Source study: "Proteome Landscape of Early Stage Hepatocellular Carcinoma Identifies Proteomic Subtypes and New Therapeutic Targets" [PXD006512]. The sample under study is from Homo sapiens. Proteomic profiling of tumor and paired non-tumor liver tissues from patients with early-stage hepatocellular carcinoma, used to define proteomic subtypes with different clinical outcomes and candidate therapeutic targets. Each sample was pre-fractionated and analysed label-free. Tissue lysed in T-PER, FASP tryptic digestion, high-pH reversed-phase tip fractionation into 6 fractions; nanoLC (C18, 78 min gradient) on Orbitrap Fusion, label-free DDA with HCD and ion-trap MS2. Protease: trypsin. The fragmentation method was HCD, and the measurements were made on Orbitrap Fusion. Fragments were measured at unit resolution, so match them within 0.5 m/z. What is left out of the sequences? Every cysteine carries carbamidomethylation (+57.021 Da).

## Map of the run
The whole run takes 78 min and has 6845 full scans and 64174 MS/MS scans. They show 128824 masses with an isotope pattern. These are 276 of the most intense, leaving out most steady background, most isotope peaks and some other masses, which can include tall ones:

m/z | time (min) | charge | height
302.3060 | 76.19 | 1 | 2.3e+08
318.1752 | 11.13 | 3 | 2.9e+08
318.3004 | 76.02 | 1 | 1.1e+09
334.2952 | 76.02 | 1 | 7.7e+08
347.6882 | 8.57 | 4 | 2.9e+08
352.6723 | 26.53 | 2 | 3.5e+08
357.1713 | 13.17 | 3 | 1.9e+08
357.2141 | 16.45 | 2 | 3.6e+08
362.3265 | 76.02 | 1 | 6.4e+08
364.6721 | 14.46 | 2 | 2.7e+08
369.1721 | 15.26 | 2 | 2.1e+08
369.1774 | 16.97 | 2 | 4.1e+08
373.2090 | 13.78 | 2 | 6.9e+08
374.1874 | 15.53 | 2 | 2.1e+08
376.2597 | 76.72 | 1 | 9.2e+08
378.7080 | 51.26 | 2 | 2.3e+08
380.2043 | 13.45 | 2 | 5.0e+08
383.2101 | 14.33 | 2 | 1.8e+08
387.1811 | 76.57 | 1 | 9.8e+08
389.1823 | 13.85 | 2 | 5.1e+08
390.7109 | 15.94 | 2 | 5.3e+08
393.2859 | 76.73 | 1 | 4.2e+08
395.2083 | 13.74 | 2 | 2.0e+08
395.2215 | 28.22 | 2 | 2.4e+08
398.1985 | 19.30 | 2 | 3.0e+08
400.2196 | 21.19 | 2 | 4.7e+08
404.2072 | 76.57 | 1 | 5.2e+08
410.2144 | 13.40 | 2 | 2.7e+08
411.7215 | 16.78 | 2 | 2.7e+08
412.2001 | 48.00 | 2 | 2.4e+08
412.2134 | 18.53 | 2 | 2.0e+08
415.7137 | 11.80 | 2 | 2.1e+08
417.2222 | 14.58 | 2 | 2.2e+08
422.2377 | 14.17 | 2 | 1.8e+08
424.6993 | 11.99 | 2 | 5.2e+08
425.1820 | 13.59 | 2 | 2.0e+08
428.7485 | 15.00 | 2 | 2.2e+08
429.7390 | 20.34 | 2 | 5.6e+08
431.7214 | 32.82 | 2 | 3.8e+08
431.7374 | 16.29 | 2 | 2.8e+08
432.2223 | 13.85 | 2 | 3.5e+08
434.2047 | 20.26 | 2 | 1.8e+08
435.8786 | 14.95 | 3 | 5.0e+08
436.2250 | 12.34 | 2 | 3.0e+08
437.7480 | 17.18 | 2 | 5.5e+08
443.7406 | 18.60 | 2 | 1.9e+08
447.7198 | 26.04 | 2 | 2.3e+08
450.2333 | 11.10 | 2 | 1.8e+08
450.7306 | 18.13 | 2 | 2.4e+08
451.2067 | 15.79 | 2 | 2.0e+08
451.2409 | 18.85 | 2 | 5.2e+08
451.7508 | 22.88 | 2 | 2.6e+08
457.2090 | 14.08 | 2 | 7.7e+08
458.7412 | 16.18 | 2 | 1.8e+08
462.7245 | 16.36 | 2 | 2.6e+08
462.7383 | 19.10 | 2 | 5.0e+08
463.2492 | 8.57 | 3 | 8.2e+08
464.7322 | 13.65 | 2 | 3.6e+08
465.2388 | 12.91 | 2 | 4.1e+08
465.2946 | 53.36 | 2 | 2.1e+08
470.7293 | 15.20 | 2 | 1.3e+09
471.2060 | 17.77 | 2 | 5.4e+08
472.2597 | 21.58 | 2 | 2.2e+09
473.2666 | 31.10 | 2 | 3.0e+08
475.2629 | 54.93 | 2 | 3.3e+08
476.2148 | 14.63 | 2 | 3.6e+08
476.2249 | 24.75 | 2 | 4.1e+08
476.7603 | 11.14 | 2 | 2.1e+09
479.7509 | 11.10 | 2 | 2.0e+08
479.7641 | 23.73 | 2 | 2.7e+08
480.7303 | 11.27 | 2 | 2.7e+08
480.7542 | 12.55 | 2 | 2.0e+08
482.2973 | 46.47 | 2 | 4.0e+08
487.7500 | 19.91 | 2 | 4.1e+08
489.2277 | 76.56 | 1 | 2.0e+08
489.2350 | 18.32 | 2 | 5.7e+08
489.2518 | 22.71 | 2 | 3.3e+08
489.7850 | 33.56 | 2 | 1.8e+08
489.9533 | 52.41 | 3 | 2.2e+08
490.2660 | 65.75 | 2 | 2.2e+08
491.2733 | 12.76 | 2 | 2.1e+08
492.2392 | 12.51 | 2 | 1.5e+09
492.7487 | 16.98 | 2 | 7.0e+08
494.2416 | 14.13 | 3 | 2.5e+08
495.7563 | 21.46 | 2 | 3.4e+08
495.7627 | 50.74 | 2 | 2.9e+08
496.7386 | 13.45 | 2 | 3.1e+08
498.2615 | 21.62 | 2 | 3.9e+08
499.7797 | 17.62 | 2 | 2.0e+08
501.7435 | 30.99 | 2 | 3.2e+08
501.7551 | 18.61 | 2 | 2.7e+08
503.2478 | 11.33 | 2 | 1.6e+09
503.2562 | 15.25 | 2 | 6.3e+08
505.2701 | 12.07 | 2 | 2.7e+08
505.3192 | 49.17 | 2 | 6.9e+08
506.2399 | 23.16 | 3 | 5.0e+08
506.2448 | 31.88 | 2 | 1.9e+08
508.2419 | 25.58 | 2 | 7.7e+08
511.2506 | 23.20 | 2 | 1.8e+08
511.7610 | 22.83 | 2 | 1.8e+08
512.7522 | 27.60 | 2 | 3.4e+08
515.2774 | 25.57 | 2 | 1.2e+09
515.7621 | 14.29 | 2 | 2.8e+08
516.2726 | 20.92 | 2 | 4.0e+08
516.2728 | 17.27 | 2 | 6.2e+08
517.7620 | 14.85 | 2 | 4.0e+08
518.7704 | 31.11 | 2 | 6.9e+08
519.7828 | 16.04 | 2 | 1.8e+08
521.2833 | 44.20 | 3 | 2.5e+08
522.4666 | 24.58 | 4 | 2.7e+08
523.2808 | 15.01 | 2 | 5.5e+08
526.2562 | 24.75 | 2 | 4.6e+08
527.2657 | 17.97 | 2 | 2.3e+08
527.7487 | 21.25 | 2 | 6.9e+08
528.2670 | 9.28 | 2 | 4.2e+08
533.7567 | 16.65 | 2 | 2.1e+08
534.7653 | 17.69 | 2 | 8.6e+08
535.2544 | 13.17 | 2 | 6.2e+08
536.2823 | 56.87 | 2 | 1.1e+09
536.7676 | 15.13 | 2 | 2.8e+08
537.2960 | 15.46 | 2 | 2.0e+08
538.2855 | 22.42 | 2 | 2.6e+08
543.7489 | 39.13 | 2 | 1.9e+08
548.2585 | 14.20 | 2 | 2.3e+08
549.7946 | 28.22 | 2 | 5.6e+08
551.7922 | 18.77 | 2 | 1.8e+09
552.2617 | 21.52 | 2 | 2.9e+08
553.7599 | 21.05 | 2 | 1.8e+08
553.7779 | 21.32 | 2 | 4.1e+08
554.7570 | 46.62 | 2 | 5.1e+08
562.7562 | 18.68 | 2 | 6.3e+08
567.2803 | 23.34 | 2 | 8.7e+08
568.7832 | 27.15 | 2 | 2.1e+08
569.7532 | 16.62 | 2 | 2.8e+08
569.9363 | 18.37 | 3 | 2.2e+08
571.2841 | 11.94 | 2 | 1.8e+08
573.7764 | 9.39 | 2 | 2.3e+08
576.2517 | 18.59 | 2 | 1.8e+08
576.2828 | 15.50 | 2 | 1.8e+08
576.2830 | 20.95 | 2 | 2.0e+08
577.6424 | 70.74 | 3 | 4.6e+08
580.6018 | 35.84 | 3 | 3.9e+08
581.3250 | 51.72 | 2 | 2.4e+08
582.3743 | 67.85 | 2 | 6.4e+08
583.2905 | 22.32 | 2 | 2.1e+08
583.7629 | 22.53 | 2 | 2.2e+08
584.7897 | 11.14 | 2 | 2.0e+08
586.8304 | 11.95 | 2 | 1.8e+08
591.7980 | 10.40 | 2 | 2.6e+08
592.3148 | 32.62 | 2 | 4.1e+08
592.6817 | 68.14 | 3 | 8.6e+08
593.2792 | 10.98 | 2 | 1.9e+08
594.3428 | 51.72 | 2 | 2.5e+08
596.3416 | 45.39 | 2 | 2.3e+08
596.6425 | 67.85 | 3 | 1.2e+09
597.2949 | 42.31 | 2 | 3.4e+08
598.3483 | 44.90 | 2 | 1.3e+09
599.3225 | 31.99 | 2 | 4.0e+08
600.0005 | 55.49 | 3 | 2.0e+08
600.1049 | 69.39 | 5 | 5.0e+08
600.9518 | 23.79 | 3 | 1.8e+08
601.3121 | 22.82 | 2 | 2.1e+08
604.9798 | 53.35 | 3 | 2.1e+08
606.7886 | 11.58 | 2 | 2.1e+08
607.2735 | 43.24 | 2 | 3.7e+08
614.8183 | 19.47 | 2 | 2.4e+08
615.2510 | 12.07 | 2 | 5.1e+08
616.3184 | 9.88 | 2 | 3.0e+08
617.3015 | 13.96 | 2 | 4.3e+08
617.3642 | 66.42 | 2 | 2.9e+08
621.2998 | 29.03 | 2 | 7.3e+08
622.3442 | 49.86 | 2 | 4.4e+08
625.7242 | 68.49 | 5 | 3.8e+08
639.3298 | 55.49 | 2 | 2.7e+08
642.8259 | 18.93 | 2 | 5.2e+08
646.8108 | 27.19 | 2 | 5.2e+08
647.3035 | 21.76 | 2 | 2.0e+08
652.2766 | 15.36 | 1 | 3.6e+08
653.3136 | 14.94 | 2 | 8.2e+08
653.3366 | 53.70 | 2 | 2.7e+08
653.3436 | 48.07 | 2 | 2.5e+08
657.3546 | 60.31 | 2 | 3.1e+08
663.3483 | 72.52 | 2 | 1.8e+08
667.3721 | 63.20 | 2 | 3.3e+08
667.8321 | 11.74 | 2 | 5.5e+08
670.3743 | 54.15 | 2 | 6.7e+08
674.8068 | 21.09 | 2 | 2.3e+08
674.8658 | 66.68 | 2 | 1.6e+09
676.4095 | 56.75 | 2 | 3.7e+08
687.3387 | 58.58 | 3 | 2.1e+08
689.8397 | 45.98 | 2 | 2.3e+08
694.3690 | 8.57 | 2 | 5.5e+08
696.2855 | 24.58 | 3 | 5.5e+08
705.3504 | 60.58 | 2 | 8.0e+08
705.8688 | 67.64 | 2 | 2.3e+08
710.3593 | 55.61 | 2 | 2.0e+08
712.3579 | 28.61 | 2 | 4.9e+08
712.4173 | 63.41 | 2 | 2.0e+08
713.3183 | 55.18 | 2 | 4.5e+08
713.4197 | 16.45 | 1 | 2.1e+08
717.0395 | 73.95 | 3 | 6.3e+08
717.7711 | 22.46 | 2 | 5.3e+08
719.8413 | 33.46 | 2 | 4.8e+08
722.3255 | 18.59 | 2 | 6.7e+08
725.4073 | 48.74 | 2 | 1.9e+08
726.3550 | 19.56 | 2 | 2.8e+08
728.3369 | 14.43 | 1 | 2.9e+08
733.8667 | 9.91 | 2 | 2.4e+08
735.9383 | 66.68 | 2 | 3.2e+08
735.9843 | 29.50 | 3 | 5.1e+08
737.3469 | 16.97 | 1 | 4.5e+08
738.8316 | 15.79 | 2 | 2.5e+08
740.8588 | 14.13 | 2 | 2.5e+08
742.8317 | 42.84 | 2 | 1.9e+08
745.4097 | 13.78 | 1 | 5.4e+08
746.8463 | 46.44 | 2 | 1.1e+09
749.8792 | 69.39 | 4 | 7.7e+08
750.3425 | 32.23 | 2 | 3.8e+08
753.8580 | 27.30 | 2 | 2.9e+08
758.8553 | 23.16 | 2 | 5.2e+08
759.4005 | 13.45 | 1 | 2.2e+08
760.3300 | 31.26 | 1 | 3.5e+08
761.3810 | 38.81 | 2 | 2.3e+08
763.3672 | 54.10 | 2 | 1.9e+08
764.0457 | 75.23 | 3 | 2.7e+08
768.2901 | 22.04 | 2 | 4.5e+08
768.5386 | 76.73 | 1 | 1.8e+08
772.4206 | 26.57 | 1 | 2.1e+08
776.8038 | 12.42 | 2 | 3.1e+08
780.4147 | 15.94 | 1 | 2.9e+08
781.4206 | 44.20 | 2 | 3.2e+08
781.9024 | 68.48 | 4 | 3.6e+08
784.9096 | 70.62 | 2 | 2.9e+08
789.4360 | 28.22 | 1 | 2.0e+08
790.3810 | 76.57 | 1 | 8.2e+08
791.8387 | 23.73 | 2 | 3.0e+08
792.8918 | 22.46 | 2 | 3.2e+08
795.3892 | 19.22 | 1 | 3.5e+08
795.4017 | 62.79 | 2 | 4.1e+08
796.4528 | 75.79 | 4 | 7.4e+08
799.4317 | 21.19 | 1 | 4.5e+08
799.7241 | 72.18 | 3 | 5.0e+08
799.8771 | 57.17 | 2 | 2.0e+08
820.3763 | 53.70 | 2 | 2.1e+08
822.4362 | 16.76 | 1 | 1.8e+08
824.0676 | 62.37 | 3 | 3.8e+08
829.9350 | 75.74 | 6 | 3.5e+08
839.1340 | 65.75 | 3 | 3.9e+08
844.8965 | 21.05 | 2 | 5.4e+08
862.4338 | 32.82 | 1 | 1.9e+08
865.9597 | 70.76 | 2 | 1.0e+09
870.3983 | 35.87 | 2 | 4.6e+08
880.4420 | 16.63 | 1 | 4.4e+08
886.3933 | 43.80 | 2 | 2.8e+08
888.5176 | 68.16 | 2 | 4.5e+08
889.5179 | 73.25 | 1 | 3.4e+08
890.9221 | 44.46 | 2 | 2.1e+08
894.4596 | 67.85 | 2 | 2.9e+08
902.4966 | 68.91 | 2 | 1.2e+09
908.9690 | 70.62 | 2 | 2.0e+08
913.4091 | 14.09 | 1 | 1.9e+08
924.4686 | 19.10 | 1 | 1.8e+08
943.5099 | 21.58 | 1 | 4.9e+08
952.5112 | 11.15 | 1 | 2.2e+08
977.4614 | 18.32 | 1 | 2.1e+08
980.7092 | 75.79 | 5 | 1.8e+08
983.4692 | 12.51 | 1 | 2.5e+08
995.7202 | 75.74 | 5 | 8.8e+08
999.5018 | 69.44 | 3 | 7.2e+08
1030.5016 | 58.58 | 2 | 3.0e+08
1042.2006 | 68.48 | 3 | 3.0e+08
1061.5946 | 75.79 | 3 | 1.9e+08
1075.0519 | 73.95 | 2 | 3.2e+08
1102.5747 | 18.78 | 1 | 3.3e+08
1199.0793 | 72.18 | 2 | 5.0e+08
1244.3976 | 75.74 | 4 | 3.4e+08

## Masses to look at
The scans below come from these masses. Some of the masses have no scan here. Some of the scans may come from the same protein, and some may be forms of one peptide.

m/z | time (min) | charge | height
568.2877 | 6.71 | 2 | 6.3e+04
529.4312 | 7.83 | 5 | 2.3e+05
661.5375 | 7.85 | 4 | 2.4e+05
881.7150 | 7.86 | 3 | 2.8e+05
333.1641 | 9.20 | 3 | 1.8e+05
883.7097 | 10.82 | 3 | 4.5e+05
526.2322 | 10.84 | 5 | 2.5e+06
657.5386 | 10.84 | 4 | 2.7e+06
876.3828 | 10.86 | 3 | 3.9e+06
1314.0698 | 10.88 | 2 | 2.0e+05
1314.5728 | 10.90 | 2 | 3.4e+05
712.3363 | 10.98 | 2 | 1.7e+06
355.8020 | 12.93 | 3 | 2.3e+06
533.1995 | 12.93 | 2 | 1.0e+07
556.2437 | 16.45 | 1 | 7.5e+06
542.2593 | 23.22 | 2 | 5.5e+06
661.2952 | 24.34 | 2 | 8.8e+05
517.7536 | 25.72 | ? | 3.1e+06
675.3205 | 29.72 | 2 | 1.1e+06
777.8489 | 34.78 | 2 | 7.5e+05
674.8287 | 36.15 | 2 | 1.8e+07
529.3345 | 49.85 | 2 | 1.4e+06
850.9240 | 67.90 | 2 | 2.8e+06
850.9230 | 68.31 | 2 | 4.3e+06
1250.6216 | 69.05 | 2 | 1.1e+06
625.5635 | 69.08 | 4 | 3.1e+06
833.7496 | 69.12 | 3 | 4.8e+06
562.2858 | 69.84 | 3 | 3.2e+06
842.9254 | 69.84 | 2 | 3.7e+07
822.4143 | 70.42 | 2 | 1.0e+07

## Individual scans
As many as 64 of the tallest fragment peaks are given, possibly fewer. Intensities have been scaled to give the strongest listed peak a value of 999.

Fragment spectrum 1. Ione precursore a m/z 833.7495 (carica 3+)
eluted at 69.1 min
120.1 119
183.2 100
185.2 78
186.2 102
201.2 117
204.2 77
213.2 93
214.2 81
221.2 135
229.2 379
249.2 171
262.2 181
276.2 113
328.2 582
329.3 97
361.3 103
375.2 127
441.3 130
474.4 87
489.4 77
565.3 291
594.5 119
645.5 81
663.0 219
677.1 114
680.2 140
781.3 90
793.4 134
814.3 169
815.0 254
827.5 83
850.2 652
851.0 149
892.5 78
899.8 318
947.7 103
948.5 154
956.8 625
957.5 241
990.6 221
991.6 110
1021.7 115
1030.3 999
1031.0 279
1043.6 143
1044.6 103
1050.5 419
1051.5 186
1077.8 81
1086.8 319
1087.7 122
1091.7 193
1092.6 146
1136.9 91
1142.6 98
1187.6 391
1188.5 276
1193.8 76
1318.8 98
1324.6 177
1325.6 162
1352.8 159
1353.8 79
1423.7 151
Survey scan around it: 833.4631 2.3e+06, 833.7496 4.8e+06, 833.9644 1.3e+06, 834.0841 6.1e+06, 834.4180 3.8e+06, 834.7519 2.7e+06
Proposed peptide: LDVLFNVAGFVHHGTVLDCEEK
Assignment confidence: confident, 99%
Protein: Dehydrogenase/reductase SDR family member 6 (BDH2, Q9BUT1)
Fragment annotation:
276.2  y2
565.3  y4
680.2  y5
793.4  y6
892.5  y7
1050.5  y9
1187.6  y10
1324.6  y11
663.0  y11 2+
1423.7  y12
814.3  y14 2+
850.2  y15 2+
899.8  y16 2+
956.8  y17 2+
1030.3  y18 2+
1086.8  y19 2+
1193.8  y21 2+
229.2  b2
328.2  b3
441.3  b4
947.7  y17-H2O 2+
201.2  a2
120.1  imm(F)
1051.5  y9 13C
1188.5  y10 13C
1325.6  y11 13C

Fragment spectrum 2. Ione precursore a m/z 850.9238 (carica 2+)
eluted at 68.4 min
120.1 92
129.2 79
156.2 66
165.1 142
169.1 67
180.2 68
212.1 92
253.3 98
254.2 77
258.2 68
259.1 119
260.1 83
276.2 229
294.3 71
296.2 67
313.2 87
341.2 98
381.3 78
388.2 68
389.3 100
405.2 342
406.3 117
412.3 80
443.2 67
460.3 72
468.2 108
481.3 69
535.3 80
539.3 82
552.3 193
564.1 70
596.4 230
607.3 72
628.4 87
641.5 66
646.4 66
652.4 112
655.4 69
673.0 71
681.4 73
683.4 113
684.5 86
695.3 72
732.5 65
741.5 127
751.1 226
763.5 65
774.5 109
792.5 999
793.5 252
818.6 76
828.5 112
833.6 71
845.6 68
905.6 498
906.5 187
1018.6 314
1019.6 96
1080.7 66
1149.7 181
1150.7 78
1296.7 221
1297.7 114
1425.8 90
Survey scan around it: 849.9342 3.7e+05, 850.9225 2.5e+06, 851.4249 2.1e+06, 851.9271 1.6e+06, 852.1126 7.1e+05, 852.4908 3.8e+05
Proposed peptide: M(ox)QEFMILPVGASSFK
Assignment confidence: confident, 99%
Protein: Beta-enolase (ENO3, P13929)
Fragment annotation:
294.3  y2
381.3  y3
468.2  y4
539.3  y5
596.4  y6
695.3  y7
792.5  y8
905.6  y9
1018.6  y10
1149.7  y11
1296.7  y12
1425.8  y13
276.2  b2
405.2  b3
552.3  b4
683.4  b5
129.2  y1-H2O
774.5  y8-H2O
258.2  b2-H2O
259.1  b2-NH3
388.2  b3-NH3
535.3  b4-NH3
655.4  a5
406.3  b3 13C
793.5  y8 13C
906.5  y9 13C
1019.6  y10 13C
1150.7  y11 13C
1297.7  y12 13C

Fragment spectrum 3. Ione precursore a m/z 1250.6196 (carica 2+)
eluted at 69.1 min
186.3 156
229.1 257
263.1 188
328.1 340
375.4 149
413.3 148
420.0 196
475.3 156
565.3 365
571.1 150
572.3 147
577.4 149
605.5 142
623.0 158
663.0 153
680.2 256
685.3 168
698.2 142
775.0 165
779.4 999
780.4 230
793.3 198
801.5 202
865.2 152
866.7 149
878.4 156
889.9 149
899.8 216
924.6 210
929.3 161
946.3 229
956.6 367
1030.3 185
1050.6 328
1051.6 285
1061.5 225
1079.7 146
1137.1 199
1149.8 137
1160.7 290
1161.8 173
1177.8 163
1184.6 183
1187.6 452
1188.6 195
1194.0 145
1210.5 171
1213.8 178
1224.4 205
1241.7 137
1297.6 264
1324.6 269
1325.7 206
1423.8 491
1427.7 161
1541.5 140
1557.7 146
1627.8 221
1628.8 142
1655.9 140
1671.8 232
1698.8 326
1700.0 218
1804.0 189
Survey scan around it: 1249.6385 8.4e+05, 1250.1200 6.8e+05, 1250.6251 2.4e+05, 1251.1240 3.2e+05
Proposed peptide: LDVLFNVAGFVHHGTVLDCEEK picked at isotope +1
Assignment confidence: confident, 99%
Protein: Dehydrogenase/reductase SDR family member 6 (BDH2, Q9BUT1)
Fragment annotation:
565.3  y4
680.2  y5
793.3  y6
1050.6  y9
1187.6  y10
1324.6  y11
663.0  y11 2+
1423.8  y12
1627.8  y14
1698.8  y15
956.6  y17 2+
1030.3  y18 2+
229.1  b2
328.1  b3
801.5  b7
1184.6  y21-H2O 2+
685.3  b6-NH3
413.3  a4
1188.6  y10 13C
1325.7  y11 13C
1628.8  y14 13C
1700.0  y15 13C

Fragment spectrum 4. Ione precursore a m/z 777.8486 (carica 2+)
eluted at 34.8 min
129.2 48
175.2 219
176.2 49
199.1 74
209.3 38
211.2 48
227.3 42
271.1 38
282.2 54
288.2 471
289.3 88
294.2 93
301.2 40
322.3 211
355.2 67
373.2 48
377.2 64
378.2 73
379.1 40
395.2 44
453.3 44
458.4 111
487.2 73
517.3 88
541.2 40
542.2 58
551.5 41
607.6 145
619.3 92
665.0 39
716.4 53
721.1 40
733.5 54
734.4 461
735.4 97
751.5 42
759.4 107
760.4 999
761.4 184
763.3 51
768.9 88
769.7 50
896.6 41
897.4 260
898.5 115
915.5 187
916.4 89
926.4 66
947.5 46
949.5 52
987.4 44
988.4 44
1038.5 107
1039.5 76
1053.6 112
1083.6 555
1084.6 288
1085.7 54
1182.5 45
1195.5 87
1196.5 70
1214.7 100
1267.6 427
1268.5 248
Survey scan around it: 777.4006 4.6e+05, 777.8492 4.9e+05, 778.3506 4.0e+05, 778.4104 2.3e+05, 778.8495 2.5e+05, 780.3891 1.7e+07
Proposed peptide: LLDEEEATDNDLR, carrying a sodium ion in place of a proton (+21.982 Da) at an undetermined site
Assignment confidence: fairly confident, 90%
Protein: Programmed cell death 6-interacting protein (PDCD6IP, Q8WUM4)
Fragment annotation:
175.2  y1
288.2  y2
517.3  y4
607.6  y10 2+
665.0  y11 2+
227.3  b2
751.5  b6
1038.5  b9
1267.6  b11
271.1  y2-NH3
716.4  y6-NH3
915.5  y8-H2O
458.4  y8-H2O 2+
1195.5  y10-H2O
209.3  b2-H2O
453.3  b4-H2O
199.1  a2
768.9  precursor-H2O 2+
1039.5  b9 13C
1268.5  b11 13C

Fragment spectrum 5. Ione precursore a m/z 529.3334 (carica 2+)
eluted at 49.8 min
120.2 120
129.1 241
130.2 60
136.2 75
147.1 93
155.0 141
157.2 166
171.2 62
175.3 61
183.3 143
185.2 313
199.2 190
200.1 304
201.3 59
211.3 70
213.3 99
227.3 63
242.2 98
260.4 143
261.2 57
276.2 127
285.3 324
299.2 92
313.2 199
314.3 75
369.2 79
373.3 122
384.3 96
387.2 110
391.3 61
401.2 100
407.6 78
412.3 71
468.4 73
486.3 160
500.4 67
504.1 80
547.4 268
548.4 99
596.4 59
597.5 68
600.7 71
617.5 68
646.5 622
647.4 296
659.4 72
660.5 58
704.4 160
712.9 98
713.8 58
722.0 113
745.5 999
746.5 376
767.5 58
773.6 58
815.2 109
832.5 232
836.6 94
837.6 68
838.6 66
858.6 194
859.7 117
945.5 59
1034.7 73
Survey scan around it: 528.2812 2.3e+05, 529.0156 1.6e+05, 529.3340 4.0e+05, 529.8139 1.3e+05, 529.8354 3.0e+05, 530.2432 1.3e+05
Proposed peptide: AGAIVVSSLIK
Assignment confidence: confident, 99%
Protein: Glutaminase liver isoform, mitochondrial (GLS2, Q9UI32)
Fragment annotation:
147.1  y1
260.4  y2
373.3  y3
547.4  y5
646.5  y6
745.5  y7
858.6  y8
129.1  b2
200.1  b3
313.2  b4
412.3  b5
242.2  y2-H2O
285.3  a4
384.3  a5
548.4  y5 13C
647.4  y6 13C
746.5  y7 13C
859.7  y8 13C

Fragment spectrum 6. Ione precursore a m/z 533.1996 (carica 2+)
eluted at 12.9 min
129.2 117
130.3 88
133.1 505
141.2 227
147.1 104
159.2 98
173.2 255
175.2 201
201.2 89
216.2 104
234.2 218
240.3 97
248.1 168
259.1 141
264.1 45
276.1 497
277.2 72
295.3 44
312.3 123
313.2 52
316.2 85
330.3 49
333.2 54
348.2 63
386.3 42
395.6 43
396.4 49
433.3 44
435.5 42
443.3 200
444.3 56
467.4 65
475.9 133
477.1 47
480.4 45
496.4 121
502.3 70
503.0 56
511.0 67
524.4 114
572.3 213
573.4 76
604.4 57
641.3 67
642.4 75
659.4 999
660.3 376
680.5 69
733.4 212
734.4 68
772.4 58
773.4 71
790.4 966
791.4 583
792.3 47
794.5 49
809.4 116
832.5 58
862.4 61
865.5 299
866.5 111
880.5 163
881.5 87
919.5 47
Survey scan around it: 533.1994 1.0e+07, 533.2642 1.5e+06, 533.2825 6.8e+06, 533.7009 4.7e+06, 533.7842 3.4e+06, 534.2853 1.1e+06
Proposed peptide: DCMSEMHR
Assignment confidence: confident, 99%
Protein: Glutaminase liver isoform, mitochondrial (GLS2, Q9UI32)
Fragment annotation:
175.2  y1
312.3  y2
443.3  y3
572.3  y4
659.4  y5
330.3  y5 2+
790.4  y6
475.9  y7 2+
276.1  b2
295.3  y2-NH3
641.3  y5-H2O
642.4  y5-NH3
772.4  y6-H2O
773.4  y6-NH3
259.1  b2-NH3
248.1  a2
524.4  precursor-H2O 2+
444.3  y3 13C
573.4  y4 13C
660.3  y5 13C
791.4  y6 13C

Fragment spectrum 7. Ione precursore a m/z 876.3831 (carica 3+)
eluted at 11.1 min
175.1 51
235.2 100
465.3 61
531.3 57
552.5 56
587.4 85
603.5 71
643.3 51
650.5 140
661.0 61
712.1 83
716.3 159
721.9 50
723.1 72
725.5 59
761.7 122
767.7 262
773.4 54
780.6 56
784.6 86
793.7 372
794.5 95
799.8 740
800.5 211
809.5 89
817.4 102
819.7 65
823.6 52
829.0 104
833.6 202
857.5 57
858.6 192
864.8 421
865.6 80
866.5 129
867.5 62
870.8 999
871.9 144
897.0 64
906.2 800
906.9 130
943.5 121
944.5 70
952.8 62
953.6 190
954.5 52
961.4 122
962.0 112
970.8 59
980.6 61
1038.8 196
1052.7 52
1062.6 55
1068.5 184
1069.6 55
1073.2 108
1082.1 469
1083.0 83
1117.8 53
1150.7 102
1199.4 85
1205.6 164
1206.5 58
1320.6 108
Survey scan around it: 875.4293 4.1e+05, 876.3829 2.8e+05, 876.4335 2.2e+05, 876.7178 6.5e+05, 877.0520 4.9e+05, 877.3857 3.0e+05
Proposed peptide: ETPHSHQPQHQDHDSSESGMLSR
Assignment confidence: confident, 99%
Protein: Glutaminase liver isoform, mitochondrial (GLS2, Q9UI32)
Fragment annotation:
175.1  y1
650.5  y6
866.5  y8
953.6  y9
1068.5  y10
1205.6  y11
603.5  y11 2+
1320.6  y12
661.0  y12 2+
793.7  y14 2+
857.5  y15 2+
906.2  y16 2+
1038.8  y18 2+
1082.1  y19 2+
1150.7  y20 2+
767.7  y20 3+
1199.4  y21 2+
799.8  y21 3+
833.6  y22 3+
465.3  b4
817.4  b7
712.1  b12 2+
780.6  b13 2+
784.6  y14-H2O 2+
897.0  y16-H2O 2+
1073.2  y19-H2O 2+
829.0  b14-H2O 2+
980.6  b17-H2O 2+
1052.7  b19-H2O 2+
870.8  precursor-H2O 3+
867.5  y8 13C
954.5  y9 13C
1069.6  y10 13C
1206.5  y11 13C

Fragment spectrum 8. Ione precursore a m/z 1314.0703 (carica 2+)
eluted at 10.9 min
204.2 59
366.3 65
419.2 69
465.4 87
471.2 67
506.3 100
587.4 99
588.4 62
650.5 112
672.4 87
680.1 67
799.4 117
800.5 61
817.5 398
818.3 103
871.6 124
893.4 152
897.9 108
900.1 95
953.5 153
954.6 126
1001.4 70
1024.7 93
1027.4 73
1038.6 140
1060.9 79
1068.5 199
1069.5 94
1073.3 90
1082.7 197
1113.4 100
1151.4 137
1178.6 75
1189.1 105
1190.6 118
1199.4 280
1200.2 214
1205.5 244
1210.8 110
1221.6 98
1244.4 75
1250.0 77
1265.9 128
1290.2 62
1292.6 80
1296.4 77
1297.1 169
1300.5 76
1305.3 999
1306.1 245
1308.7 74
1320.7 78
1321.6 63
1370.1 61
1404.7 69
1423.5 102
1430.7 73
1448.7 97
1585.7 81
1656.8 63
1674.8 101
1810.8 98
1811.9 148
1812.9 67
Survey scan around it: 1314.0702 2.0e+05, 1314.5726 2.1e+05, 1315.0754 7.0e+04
Same neutral mass as scan 7, at another charge and at about the same time. Recurring here: that scan's b7, y6, y9, y10, y11, y12, y18 2+ and y21 2+.
Proposed peptide: ETPHSHQPQHQDHDSSESGMLSR
Assignment confidence: confident, 99%
Protein: Glutaminase liver isoform, mitochondrial (GLS2, Q9UI32)
Fragment annotation:
506.3  y4
650.5  y6
953.5  y9
1068.5  y10
1205.5  y11
1320.7  y12
1448.7  y13
1585.7  y14
1810.8  y16
1038.6  y18 2+
1199.4  y21 2+
465.4  b4
817.5  b7
1674.8  b14
1430.7  y13-H2O
799.4  b7-H2O
1404.7  b12-H2O
1656.8  b14-H2O
1305.3  precursor-H2O 2+
818.3  b7 13C
1069.5  y10 13C
1321.6  y12 13C

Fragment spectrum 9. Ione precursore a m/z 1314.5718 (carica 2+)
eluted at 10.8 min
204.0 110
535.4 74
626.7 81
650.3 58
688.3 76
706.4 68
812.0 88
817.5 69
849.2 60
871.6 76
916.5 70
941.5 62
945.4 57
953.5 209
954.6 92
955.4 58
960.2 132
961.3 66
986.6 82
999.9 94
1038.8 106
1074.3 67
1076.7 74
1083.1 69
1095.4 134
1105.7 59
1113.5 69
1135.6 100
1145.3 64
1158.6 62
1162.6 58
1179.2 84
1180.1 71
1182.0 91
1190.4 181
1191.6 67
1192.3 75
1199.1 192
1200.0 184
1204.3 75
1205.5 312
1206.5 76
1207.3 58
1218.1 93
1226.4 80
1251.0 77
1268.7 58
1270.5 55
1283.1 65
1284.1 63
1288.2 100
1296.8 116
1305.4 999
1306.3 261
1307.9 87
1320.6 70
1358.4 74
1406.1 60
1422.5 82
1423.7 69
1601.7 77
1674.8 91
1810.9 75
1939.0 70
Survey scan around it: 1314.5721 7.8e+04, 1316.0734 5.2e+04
Proposed peptide: ETPHSHQPQHQDHDSSESGMLSR picked at isotope +1
Assignment confidence: fairly confident, 90%
Protein: Glutaminase liver isoform, mitochondrial (GLS2, Q9UI32)
Fragment annotation:
650.3  y6
953.5  y9
1205.5  y11
1320.6  y12
1810.9  y16
1939.0  y17
1038.8  y18 2+
1199.1  y21 2+
817.5  b7
1307.9  b11
1422.5  b12
1674.8  b14
1162.6  b10-NH3
1218.1  b22-H2O 2+
1305.4  precursor-H2O 2+
954.6  y9 13C
1206.5  y11 13C
1423.7  b12 13C

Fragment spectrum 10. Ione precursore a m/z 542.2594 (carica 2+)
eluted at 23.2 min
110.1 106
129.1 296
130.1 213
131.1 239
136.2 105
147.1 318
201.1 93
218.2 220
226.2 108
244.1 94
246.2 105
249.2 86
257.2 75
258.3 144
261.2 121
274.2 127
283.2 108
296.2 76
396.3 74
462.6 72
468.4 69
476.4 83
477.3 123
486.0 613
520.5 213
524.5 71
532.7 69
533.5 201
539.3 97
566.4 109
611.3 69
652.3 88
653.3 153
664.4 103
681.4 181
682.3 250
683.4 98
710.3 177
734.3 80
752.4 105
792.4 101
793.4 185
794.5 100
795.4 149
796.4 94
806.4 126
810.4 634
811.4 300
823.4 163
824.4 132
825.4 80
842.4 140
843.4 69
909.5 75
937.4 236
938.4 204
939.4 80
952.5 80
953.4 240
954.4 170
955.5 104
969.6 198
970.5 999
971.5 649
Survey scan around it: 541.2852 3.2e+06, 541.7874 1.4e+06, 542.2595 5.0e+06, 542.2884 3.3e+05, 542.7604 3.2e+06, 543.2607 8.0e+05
Proposed peptide: LCEDAVLNK, carrying a sodium ion in place of a proton (+21.982 Da) at an undetermined site
Assignment confidence: fairly confident, 90%
Protein: UDP-glucuronosyltransferase 2B17 (UGT2B17, O75795)
Fragment annotation:
147.1  y1
261.2  y2
681.4  y6
810.4  y7
970.5  y8
486.0  y8 2+
274.2  b2
611.3  b5
710.3  b6
823.4  b7
937.4  b8
129.1  y1-H2O
244.1  y2-NH3
664.4  y6-NH3
792.4  y7-H2O
793.4  y7-NH3
952.5  y8-H2O
953.4  y8-NH3
257.2  b2-NH3
246.2  a2
682.3  a6
795.4  a7
909.5  a8
533.5  precursor-H2O 2+
794.5  y7-NH3 13C
811.4  y7 13C
954.4  y8-NH3 13C
971.5  y8 13C

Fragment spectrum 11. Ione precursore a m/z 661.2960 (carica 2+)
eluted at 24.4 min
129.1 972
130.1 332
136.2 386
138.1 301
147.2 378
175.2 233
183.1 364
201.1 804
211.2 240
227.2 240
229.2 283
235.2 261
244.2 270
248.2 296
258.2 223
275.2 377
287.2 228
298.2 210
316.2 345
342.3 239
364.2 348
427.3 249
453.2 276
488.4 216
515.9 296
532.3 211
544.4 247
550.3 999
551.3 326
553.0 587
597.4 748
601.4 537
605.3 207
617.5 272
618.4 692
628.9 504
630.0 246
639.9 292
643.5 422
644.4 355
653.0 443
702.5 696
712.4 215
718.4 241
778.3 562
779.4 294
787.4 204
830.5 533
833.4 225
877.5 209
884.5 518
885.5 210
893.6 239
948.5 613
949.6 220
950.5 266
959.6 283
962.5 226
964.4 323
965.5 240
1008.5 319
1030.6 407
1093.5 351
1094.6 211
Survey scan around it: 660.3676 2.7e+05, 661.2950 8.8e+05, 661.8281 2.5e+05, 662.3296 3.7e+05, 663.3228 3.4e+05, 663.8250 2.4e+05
Proposed peptide: EVESVDLPHCH
Assignment confidence: confident, 99%
Protein: Serum paraoxonase/arylesterase 2 (PON2, Q15165)
Fragment annotation:
316.2  y2
453.2  y3
550.3  y4
778.3  y6
877.5  y7
964.4  y8
1093.5  y9
229.2  b2
544.4  b5
138.1  y1-H2O
298.2  y2-H2O
532.3  y4-H2O
211.2  b2-H2O
427.3  b4-H2O
201.1  a2
551.3  y4 13C
779.4  y6 13C
965.5  y8 13C
1094.6  y9 13C

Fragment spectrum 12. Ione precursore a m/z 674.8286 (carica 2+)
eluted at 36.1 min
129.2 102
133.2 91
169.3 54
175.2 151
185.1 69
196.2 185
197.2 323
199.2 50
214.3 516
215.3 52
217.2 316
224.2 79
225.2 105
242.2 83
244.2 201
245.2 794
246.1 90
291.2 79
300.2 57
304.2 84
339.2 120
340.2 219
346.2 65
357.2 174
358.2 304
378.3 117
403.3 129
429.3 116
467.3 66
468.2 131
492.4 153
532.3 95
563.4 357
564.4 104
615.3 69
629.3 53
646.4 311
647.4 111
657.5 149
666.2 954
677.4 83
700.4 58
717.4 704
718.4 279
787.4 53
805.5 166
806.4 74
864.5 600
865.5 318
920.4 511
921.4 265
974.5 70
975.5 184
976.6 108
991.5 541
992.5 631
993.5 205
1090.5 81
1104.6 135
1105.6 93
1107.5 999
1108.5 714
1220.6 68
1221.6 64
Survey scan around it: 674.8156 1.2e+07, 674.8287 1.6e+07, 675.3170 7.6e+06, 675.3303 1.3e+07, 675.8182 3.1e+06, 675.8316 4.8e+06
Proposed peptide: QIDQFANEVER
Assignment confidence: confident, 99%
Protein: Dehydrogenase/reductase SDR family member 6 (BDH2, Q9BUT1)
Fragment annotation:
175.2  y1
304.2  y2
403.3  y3
532.3  y4
646.4  y5
717.4  y6
864.5  y7
992.5  y8
1107.5  y9
1220.6  y10
242.2  b2
357.2  b3
629.3  y5-NH3
700.4  y6-NH3
974.5  y8-H2O
975.5  y8-NH3
1090.5  y9-NH3
224.2  b2-H2O
225.2  b2-NH3
339.2  b3-H2O
340.2  b3-NH3
467.3  b4-H2O
468.2  b4-NH3
615.3  b5-NH3
214.3  a2
666.2  precursor-H2O 2+
647.4  y5 13C
718.4  y6 13C
865.5  y7 13C
976.6  y8-NH3 13C
993.5  y8 13C
1108.5  y9 13C
1221.6  y10 13C

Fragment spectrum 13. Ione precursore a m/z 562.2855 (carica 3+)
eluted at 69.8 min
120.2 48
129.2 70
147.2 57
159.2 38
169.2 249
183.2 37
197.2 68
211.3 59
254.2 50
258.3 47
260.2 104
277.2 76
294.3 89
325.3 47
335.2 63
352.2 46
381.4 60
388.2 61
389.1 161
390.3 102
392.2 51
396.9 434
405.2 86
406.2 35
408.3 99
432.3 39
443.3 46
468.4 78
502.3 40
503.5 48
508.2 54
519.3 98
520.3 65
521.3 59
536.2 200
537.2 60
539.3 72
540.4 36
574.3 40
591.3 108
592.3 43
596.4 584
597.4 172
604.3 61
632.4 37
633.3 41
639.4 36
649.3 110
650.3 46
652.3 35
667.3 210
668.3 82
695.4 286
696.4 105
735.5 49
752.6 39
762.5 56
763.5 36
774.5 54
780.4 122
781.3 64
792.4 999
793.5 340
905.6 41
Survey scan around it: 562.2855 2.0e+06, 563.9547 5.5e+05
Compared with scan 2, this peptide measures about 16.00 Da lighter. Shared peaks include that scan's y2, y3, y4, y5, y6, y7, y8 and y9. Shifted by that mass: scan 2's b2 to 260.2, b3 to 389.1, b4 to 536.2, b5 to 667.3.
Proposed peptide: MQEFMILPVGASSFK
Assignment confidence: confident, 99%
Protein: Beta-enolase (ENO3, P13929)
Fragment annotation:
147.2  y1
294.3  y2
381.4  y3
468.4  y4
539.3  y5
596.4  y6
695.4  y7
792.4  y8
396.9  y8 2+
905.6  y9
260.2  b2
389.1  b3
536.2  b4
667.3  b5
780.4  b6
277.2  y2-NH3
774.5  y8-H2O
519.3  b4-NH3
649.3  b5-H2O or y12 2+
120.2  imm(F)
537.2  b4 13C
597.4  y6 13C
668.3  b5 13C
781.3  b6 13C
793.5  y8 13C

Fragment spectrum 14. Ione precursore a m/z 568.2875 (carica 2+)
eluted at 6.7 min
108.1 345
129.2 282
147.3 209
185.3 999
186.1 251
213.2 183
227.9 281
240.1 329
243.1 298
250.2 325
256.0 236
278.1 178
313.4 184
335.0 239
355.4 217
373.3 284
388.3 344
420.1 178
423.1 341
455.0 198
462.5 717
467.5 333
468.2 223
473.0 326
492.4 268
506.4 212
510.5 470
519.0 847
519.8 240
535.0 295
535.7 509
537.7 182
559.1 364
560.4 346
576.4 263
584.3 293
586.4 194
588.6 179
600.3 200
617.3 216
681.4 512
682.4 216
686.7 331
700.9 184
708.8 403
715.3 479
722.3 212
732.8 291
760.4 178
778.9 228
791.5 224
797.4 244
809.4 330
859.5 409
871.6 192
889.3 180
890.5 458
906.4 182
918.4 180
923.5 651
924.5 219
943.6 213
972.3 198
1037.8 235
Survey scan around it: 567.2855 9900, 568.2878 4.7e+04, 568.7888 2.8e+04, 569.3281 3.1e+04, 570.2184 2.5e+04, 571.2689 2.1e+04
Proposed peptide: VLNKEEM(ox)EK
Assignment confidence: confident, 99%
Protein: Caspase-1 (CASP1, P29466)
Fragment annotation:
147.3  y1
423.1  y3
681.4  y5
809.4  y6
923.5  y7
462.5  y7 2+
519.0  y8 2+
213.2  b2
584.3  b5
129.2  y1-H2O
185.3  a2
559.1  precursor-H2O 2+
682.4  y5 13C
924.5  y7 13C

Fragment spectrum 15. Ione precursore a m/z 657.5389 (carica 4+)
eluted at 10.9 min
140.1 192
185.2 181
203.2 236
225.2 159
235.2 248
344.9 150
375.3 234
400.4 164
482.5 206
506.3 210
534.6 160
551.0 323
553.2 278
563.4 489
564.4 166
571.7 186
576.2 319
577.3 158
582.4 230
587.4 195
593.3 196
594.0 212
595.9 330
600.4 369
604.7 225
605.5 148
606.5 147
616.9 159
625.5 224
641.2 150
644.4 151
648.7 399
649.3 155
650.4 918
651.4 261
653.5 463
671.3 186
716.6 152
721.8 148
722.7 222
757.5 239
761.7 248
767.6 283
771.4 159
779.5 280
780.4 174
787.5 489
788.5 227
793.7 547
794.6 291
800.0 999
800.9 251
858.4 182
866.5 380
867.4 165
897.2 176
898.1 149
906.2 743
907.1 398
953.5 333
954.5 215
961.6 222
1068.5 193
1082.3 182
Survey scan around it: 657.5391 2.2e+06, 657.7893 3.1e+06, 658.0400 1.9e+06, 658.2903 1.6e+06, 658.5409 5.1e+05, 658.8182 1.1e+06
Same neutral mass as scan 8, at another charge and at about the same time. Recurring here: scan 8's y4, y6, y9 and y10.
Proposed peptide: ETPHSHQPQHQDHDSSESGMLSR
Assignment confidence: confident, 99%
Protein: Glutaminase liver isoform, mitochondrial (GLS2, Q9UI32)
Fragment annotation:
375.3  y3
506.3  y4
563.4  y5
650.4  y6
779.5  y7
866.5  y8
953.5  y9
1068.5  y10
793.7  y14 2+
906.2  y16 2+
604.7  y16 3+
1082.3  y19 2+
800.0  y21 3+
671.3  b6-H2O
771.4  b13-H2O 2+
203.2  a2
564.4  y5 13C
651.4  y6 13C
867.4  y8 13C
954.5  y9 13C

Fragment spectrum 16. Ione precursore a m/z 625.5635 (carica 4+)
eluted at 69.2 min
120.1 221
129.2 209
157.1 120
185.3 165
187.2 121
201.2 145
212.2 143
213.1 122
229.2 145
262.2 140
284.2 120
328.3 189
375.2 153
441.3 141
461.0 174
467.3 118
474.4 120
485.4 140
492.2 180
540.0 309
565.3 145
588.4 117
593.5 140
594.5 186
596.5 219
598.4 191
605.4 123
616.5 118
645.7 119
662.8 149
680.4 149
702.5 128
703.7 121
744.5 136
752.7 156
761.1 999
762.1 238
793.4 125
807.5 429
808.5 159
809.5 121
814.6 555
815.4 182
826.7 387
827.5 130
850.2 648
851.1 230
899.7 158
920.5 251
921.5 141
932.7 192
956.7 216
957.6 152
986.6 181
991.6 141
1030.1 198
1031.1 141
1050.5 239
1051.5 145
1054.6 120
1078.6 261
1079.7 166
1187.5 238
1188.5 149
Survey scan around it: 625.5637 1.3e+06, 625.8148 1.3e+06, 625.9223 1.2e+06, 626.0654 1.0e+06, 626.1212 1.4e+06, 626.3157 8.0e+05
Same neutral mass as scan 1, in a different charge state and at about the same time. Shared peaks include that scan's y9, y10, y11 2+, y14 2+, y15 2+, y16 2+, y17 2+ and y18 2+.
Proposed peptide: LDVLFNVAGFVHHGTVLDCEEK
Assignment confidence: confident, 99%
Protein: Dehydrogenase/reductase SDR family member 6 (BDH2, Q9BUT1)
Fragment annotation:
565.3  y4
680.4  y5
793.4  y6
1050.5  y9
1187.5  y10
662.8  y11 2+
814.6  y14 2+
850.2  y15 2+
899.7  y16 2+
956.7  y17 2+
1030.1  y18 2+
229.2  b2
328.3  b3
441.3  b4
702.5  b6
129.2  y1-H2O
201.2  a2
588.4  b5 or b11 2+
120.1  imm(F)
1051.5  y9 13C
1188.5  y10 13C

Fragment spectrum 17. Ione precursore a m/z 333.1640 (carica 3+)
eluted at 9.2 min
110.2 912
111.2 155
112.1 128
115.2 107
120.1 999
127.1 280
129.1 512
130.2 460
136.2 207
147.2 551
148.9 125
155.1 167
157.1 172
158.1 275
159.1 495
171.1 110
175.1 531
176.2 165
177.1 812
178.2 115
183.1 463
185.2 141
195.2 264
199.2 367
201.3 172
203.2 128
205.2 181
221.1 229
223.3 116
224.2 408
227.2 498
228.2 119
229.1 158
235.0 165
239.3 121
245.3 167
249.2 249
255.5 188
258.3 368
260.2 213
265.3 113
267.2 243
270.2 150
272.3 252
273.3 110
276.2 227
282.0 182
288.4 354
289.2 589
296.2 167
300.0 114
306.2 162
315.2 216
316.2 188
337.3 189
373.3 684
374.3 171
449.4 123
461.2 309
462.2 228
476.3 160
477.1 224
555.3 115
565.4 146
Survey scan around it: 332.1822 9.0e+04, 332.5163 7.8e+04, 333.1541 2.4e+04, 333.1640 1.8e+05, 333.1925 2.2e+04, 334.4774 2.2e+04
Proposed peptide: QEMGTYLR
Assignment confidence: leaning, 70%
Other possibilities: KFAETDMR, doubtful, 5%
Protein: Zinc finger MYND domain-containing protein 11 (ZMYND11, Q15326), if the peptide is right
Fragment annotation for the leading candidate:
175.1  y1
288.4  y2
258.3  b2
136.2  imm(Y)

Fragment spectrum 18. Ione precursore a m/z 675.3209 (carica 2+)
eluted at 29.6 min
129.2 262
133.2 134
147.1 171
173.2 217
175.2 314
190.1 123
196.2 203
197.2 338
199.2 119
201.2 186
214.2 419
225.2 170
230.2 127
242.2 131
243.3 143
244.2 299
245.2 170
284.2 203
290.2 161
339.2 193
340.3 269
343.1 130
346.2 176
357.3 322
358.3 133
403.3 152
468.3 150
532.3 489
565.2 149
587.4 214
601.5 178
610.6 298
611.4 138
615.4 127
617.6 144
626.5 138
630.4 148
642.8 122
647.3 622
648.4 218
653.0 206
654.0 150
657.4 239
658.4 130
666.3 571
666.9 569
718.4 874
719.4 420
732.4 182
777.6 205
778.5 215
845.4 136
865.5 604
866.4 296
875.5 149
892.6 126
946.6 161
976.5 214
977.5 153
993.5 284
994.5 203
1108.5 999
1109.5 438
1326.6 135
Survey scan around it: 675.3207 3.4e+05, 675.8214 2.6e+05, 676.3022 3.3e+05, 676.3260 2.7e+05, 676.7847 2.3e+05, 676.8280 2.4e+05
Compared with scan 12, this peptide measures about 0.98 Da heavier. Shared peaks include that scan's b2, b3, y1, y3 and y4.
Proposed peptide: QIDQFAN(deam)EVER
Assignment confidence: confident, 99%
Protein: Dehydrogenase/reductase SDR family member 6 (BDH2, Q9BUT1)
Fragment annotation:
175.2  y1
403.3  y3
532.3  y4
647.3  y5
718.4  y6
865.5  y7
993.5  y8
1108.5  y9
242.2  b2
357.3  b3
976.5  y8-NH3
225.2  b2-NH3
339.2  b3-H2O
340.3  b3-NH3
468.3  b4-NH3
615.4  b5-NH3
214.2  a2
666.3  precursor-H2O 2+
648.4  y5 13C
719.4  y6 13C
866.4  y7 13C
977.5  y8-NH3 13C
994.5  y8 13C
1109.5  y9 13C

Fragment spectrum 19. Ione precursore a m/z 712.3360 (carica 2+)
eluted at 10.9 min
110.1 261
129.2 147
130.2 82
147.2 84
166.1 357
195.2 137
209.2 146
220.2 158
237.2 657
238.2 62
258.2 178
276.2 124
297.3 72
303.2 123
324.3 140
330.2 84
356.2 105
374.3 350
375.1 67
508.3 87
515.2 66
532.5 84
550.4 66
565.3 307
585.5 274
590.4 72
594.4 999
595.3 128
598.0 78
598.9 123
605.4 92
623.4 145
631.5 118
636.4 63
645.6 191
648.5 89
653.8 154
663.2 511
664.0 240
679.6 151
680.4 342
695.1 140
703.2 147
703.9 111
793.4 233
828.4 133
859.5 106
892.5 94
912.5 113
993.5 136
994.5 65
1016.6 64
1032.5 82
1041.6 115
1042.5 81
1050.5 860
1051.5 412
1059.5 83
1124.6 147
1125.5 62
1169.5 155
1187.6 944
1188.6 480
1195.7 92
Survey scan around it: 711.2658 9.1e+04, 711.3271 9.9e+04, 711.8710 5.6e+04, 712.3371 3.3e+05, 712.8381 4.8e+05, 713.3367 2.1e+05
Against scan 16, the neutral mass is about 1075.57 Da lighter. Recurring here: that scan's y4, y5, y6, y9, y10 and y11 2+.
Proposed peptide: VHHGTVLDCEEK
Assignment confidence: confident, 99%
Protein: Dehydrogenase/reductase SDR family member 6 (BDH2, Q9BUT1)
Fragment annotation:
147.2  y1
276.2  y2
565.3  y4
680.4  y5
793.4  y6
892.5  y7
993.5  y8
1050.5  y9
1187.6  y10
594.4  y10 2+
663.2  y11 2+
237.2  b2
374.3  b3
631.5  b6
859.5  b8
129.2  y1-H2O
1032.5  y9-H2O
585.5  y10-H2O 2+
356.2  b3-H2O
209.2  a2
110.1  imm(H)
375.1  b3 13C
994.5  y8 13C
1051.5  y9 13C
1188.6  y10 13C

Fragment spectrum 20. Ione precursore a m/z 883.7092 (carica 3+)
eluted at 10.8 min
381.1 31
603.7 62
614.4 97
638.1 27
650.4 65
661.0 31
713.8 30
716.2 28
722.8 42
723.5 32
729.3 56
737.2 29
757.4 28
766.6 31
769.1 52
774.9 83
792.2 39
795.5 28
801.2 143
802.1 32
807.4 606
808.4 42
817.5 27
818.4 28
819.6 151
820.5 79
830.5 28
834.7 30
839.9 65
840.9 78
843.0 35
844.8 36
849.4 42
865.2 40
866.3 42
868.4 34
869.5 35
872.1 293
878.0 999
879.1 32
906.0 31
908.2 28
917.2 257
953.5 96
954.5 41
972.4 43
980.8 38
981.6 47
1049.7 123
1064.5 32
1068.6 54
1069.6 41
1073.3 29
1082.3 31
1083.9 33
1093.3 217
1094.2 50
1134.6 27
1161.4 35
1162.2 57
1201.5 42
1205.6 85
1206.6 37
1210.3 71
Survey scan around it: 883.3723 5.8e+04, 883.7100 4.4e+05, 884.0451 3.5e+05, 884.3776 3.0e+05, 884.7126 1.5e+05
Proposed peptide: none found

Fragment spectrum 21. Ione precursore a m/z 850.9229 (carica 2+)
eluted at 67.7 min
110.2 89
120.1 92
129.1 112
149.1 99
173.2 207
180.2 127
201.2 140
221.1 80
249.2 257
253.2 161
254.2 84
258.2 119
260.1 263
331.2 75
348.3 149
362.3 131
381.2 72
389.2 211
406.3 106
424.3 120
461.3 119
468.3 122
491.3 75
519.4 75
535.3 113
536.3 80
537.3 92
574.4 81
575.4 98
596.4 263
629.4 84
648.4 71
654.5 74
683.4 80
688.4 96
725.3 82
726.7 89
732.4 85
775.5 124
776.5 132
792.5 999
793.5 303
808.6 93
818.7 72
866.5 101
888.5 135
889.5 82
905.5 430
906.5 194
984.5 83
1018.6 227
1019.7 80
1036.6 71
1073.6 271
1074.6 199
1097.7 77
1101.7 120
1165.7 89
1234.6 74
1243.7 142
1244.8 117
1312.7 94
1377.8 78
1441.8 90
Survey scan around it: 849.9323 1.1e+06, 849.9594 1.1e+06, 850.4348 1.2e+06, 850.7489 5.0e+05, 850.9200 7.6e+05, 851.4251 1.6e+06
Same precursor as scan 2. A modification may sit on another residue here, which would move the fragments between the two sites. Shared peaks include that scan's b5, y3, y4, y6, y8, y9 and y10.
Proposed peptide: MQEFM(ox)ILPVGASSFK
Assignment confidence: confident, 99%
Protein: Beta-enolase (ENO3, P13929)
Fragment annotation:
381.2  y3
468.3  y4
596.4  y6
348.3  y7 2+
792.5  y8
905.5  y9
1018.6  y10
1165.7  y11
1312.7  y12
1441.8  y13
260.1  b2
389.2  b3
536.3  b4
683.4  b5
129.1  y1-H2O
775.5  y8-NH3
888.5  y9-NH3
519.4  b4-NH3
120.1  imm(F)
793.5  y8 13C
889.5  y9-NH3 13C
906.5  y9 13C
1019.7  y10 13C

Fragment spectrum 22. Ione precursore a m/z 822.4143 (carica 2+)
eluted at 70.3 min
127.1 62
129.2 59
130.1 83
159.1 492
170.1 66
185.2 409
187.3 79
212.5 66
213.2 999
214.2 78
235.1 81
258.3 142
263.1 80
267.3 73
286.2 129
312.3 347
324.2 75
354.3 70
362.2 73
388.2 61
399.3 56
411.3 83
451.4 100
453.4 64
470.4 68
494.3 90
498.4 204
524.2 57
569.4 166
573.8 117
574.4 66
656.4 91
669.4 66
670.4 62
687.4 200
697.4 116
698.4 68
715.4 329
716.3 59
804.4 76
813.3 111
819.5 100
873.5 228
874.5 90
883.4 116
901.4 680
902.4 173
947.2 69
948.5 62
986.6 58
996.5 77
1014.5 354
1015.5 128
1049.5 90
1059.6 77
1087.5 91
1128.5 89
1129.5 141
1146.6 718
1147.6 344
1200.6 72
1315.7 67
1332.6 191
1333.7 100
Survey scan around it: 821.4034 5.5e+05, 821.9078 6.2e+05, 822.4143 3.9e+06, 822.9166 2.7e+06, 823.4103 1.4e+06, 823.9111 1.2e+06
Proposed peptide: VLVWPTEYSHWIN
Assignment confidence: confident, 99%
Protein: UDP-glucuronosyltransferase 2B17 (UGT2B17, O75795) (or a close relative)
Fragment annotation:
569.4  y4
656.4  y5
819.5  y6
948.5  y7
1049.5  y8
1146.6  y9
573.8  y9 2+
1332.6  y10
213.2  b2
312.3  b3
498.4  b4
1128.5  y9-H2O
1129.5  y9-NH3
1315.7  y10-NH3
185.2  a2
470.4  a4
813.3  precursor-H2O 2+
159.1  imm(W)
1147.6  y9 13C
1333.7  y10 13C

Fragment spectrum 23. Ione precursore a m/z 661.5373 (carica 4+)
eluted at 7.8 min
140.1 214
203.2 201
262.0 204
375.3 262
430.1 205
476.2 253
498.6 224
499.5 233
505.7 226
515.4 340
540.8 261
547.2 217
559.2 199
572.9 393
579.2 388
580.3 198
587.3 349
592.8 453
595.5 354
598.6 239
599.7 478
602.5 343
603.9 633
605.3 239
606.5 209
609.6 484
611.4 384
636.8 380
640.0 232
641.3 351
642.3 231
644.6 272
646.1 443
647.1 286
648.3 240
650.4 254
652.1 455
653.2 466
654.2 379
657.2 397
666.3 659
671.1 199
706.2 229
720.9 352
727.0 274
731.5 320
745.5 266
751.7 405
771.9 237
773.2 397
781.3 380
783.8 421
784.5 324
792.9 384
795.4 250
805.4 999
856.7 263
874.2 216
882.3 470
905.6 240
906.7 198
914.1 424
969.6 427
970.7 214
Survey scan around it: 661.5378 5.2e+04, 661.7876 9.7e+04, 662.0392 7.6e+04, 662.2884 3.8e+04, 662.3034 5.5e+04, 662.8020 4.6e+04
Relative to scan 7, this peptide measures about 15.99 Da heavier. Moved by the same mass, divided by the ion's charge: scan 7's y6 to 666.3, y8 to 882.3, y9 to 969.6, y11 2+ to 611.4, y16 2+ to 914.1.
Proposed peptide: ETPHSHQPQHQDHDSSESGM(ox)LSR
Assignment confidence: confident, 99%
Protein: Glutaminase liver isoform, mitochondrial (GLS2, Q9UI32)
Fragment annotation:
262.0  y2
375.3  y3
579.2  y5
666.3  y6
795.4  y7
882.3  y8
969.6  y9
611.4  y11 2+
914.1  y16 2+
727.0  y19 3+
559.2  b14 3+
657.2  precursor-H2O 4+
580.3  y5 13C
970.7  y9 13C

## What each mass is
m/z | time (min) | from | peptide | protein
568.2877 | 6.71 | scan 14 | VLNKEEM(ox)EK | CASP1
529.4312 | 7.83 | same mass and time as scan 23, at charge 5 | ETPHSHQPQHQDHDSSESGM(ox)LSR | GLS2
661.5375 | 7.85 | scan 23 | ETPHSHQPQHQDHDSSESGM(ox)LSR | GLS2
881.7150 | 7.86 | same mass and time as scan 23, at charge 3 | ETPHSHQPQHQDHDSSESGM(ox)LSR | GLS2
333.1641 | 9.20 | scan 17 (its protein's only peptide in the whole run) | QEMGTYLR (uncertain) | ZMYND11, if the peptide is right (rests on one peptide)
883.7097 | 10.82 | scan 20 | not assigned | -
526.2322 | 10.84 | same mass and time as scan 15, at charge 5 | ETPHSHQPQHQDHDSSESGMLSR | GLS2
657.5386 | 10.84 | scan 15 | ETPHSHQPQHQDHDSSESGMLSR | GLS2
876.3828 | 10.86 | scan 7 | ETPHSHQPQHQDHDSSESGMLSR | GLS2
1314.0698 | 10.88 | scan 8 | ETPHSHQPQHQDHDSSESGMLSR | GLS2
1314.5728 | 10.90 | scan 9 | ETPHSHQPQHQDHDSSESGMLSR picked at isotope +1 | GLS2
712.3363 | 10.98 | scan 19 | VHHGTVLDCEEK | BDH2
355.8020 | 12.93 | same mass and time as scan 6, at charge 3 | DCMSEMHR | GLS2
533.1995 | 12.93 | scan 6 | DCMSEMHR | GLS2
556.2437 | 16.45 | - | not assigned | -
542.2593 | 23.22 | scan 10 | LCEDAVLNK with a sodium ion in place of a proton (+21.982 Da); the site is not settled | UGT2B17
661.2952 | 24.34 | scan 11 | EVESVDLPHCH | PON2
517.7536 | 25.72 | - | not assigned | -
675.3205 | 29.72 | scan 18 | QIDQFAN(deam)EVER | BDH2
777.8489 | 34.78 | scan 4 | LLDEEEATDNDLR + a sodium ion in place of a proton (+21.982 Da) (site open) | PDCD6IP
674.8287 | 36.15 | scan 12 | QIDQFANEVER | BDH2
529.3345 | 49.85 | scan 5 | AGAIVVSSLIK | GLS2
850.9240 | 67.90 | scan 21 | MQEFM(ox)ILPVGASSFK | ENO3
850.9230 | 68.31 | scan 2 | M(ox)QEFMILPVGASSFK | ENO3
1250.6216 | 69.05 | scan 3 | LDVLFNVAGFVHHGTVLDCEEK picked at isotope +1 | BDH2
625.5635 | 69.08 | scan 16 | LDVLFNVAGFVHHGTVLDCEEK | BDH2
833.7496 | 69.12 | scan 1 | LDVLFNVAGFVHHGTVLDCEEK | BDH2
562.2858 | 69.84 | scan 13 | MQEFMILPVGASSFK | ENO3
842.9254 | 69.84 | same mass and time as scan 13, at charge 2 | MQEFMILPVGASSFK | ENO3
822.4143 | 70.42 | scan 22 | VLVWPTEYSHWIN | UGT2B17 (or a close relative)

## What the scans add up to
- Scans 1, 3, 12, 16, 18 and 19: 3 peptides of Dehydrogenase/reductase SDR family member 6 (BDH2, Q9BUT1). These scans cover residues 64-96 of its 245 residues.
- Scans 5, 6, 7, 8, 9, 15 and 23: 3 peptides of Glutaminase liver isoform, mitochondrial (GLS2, Q9UI32). These scans cover residues 49-71, 110-117 and 269-279 of its 602 residues.
- Scans 10 and 22: 2 peptides of UDP-glucuronosyltransferase 2B17 (UGT2B17, O75795). These scans cover residues 26-38 and 127-135 of its 530 residues. 1 of the peptides could also come from a close relative.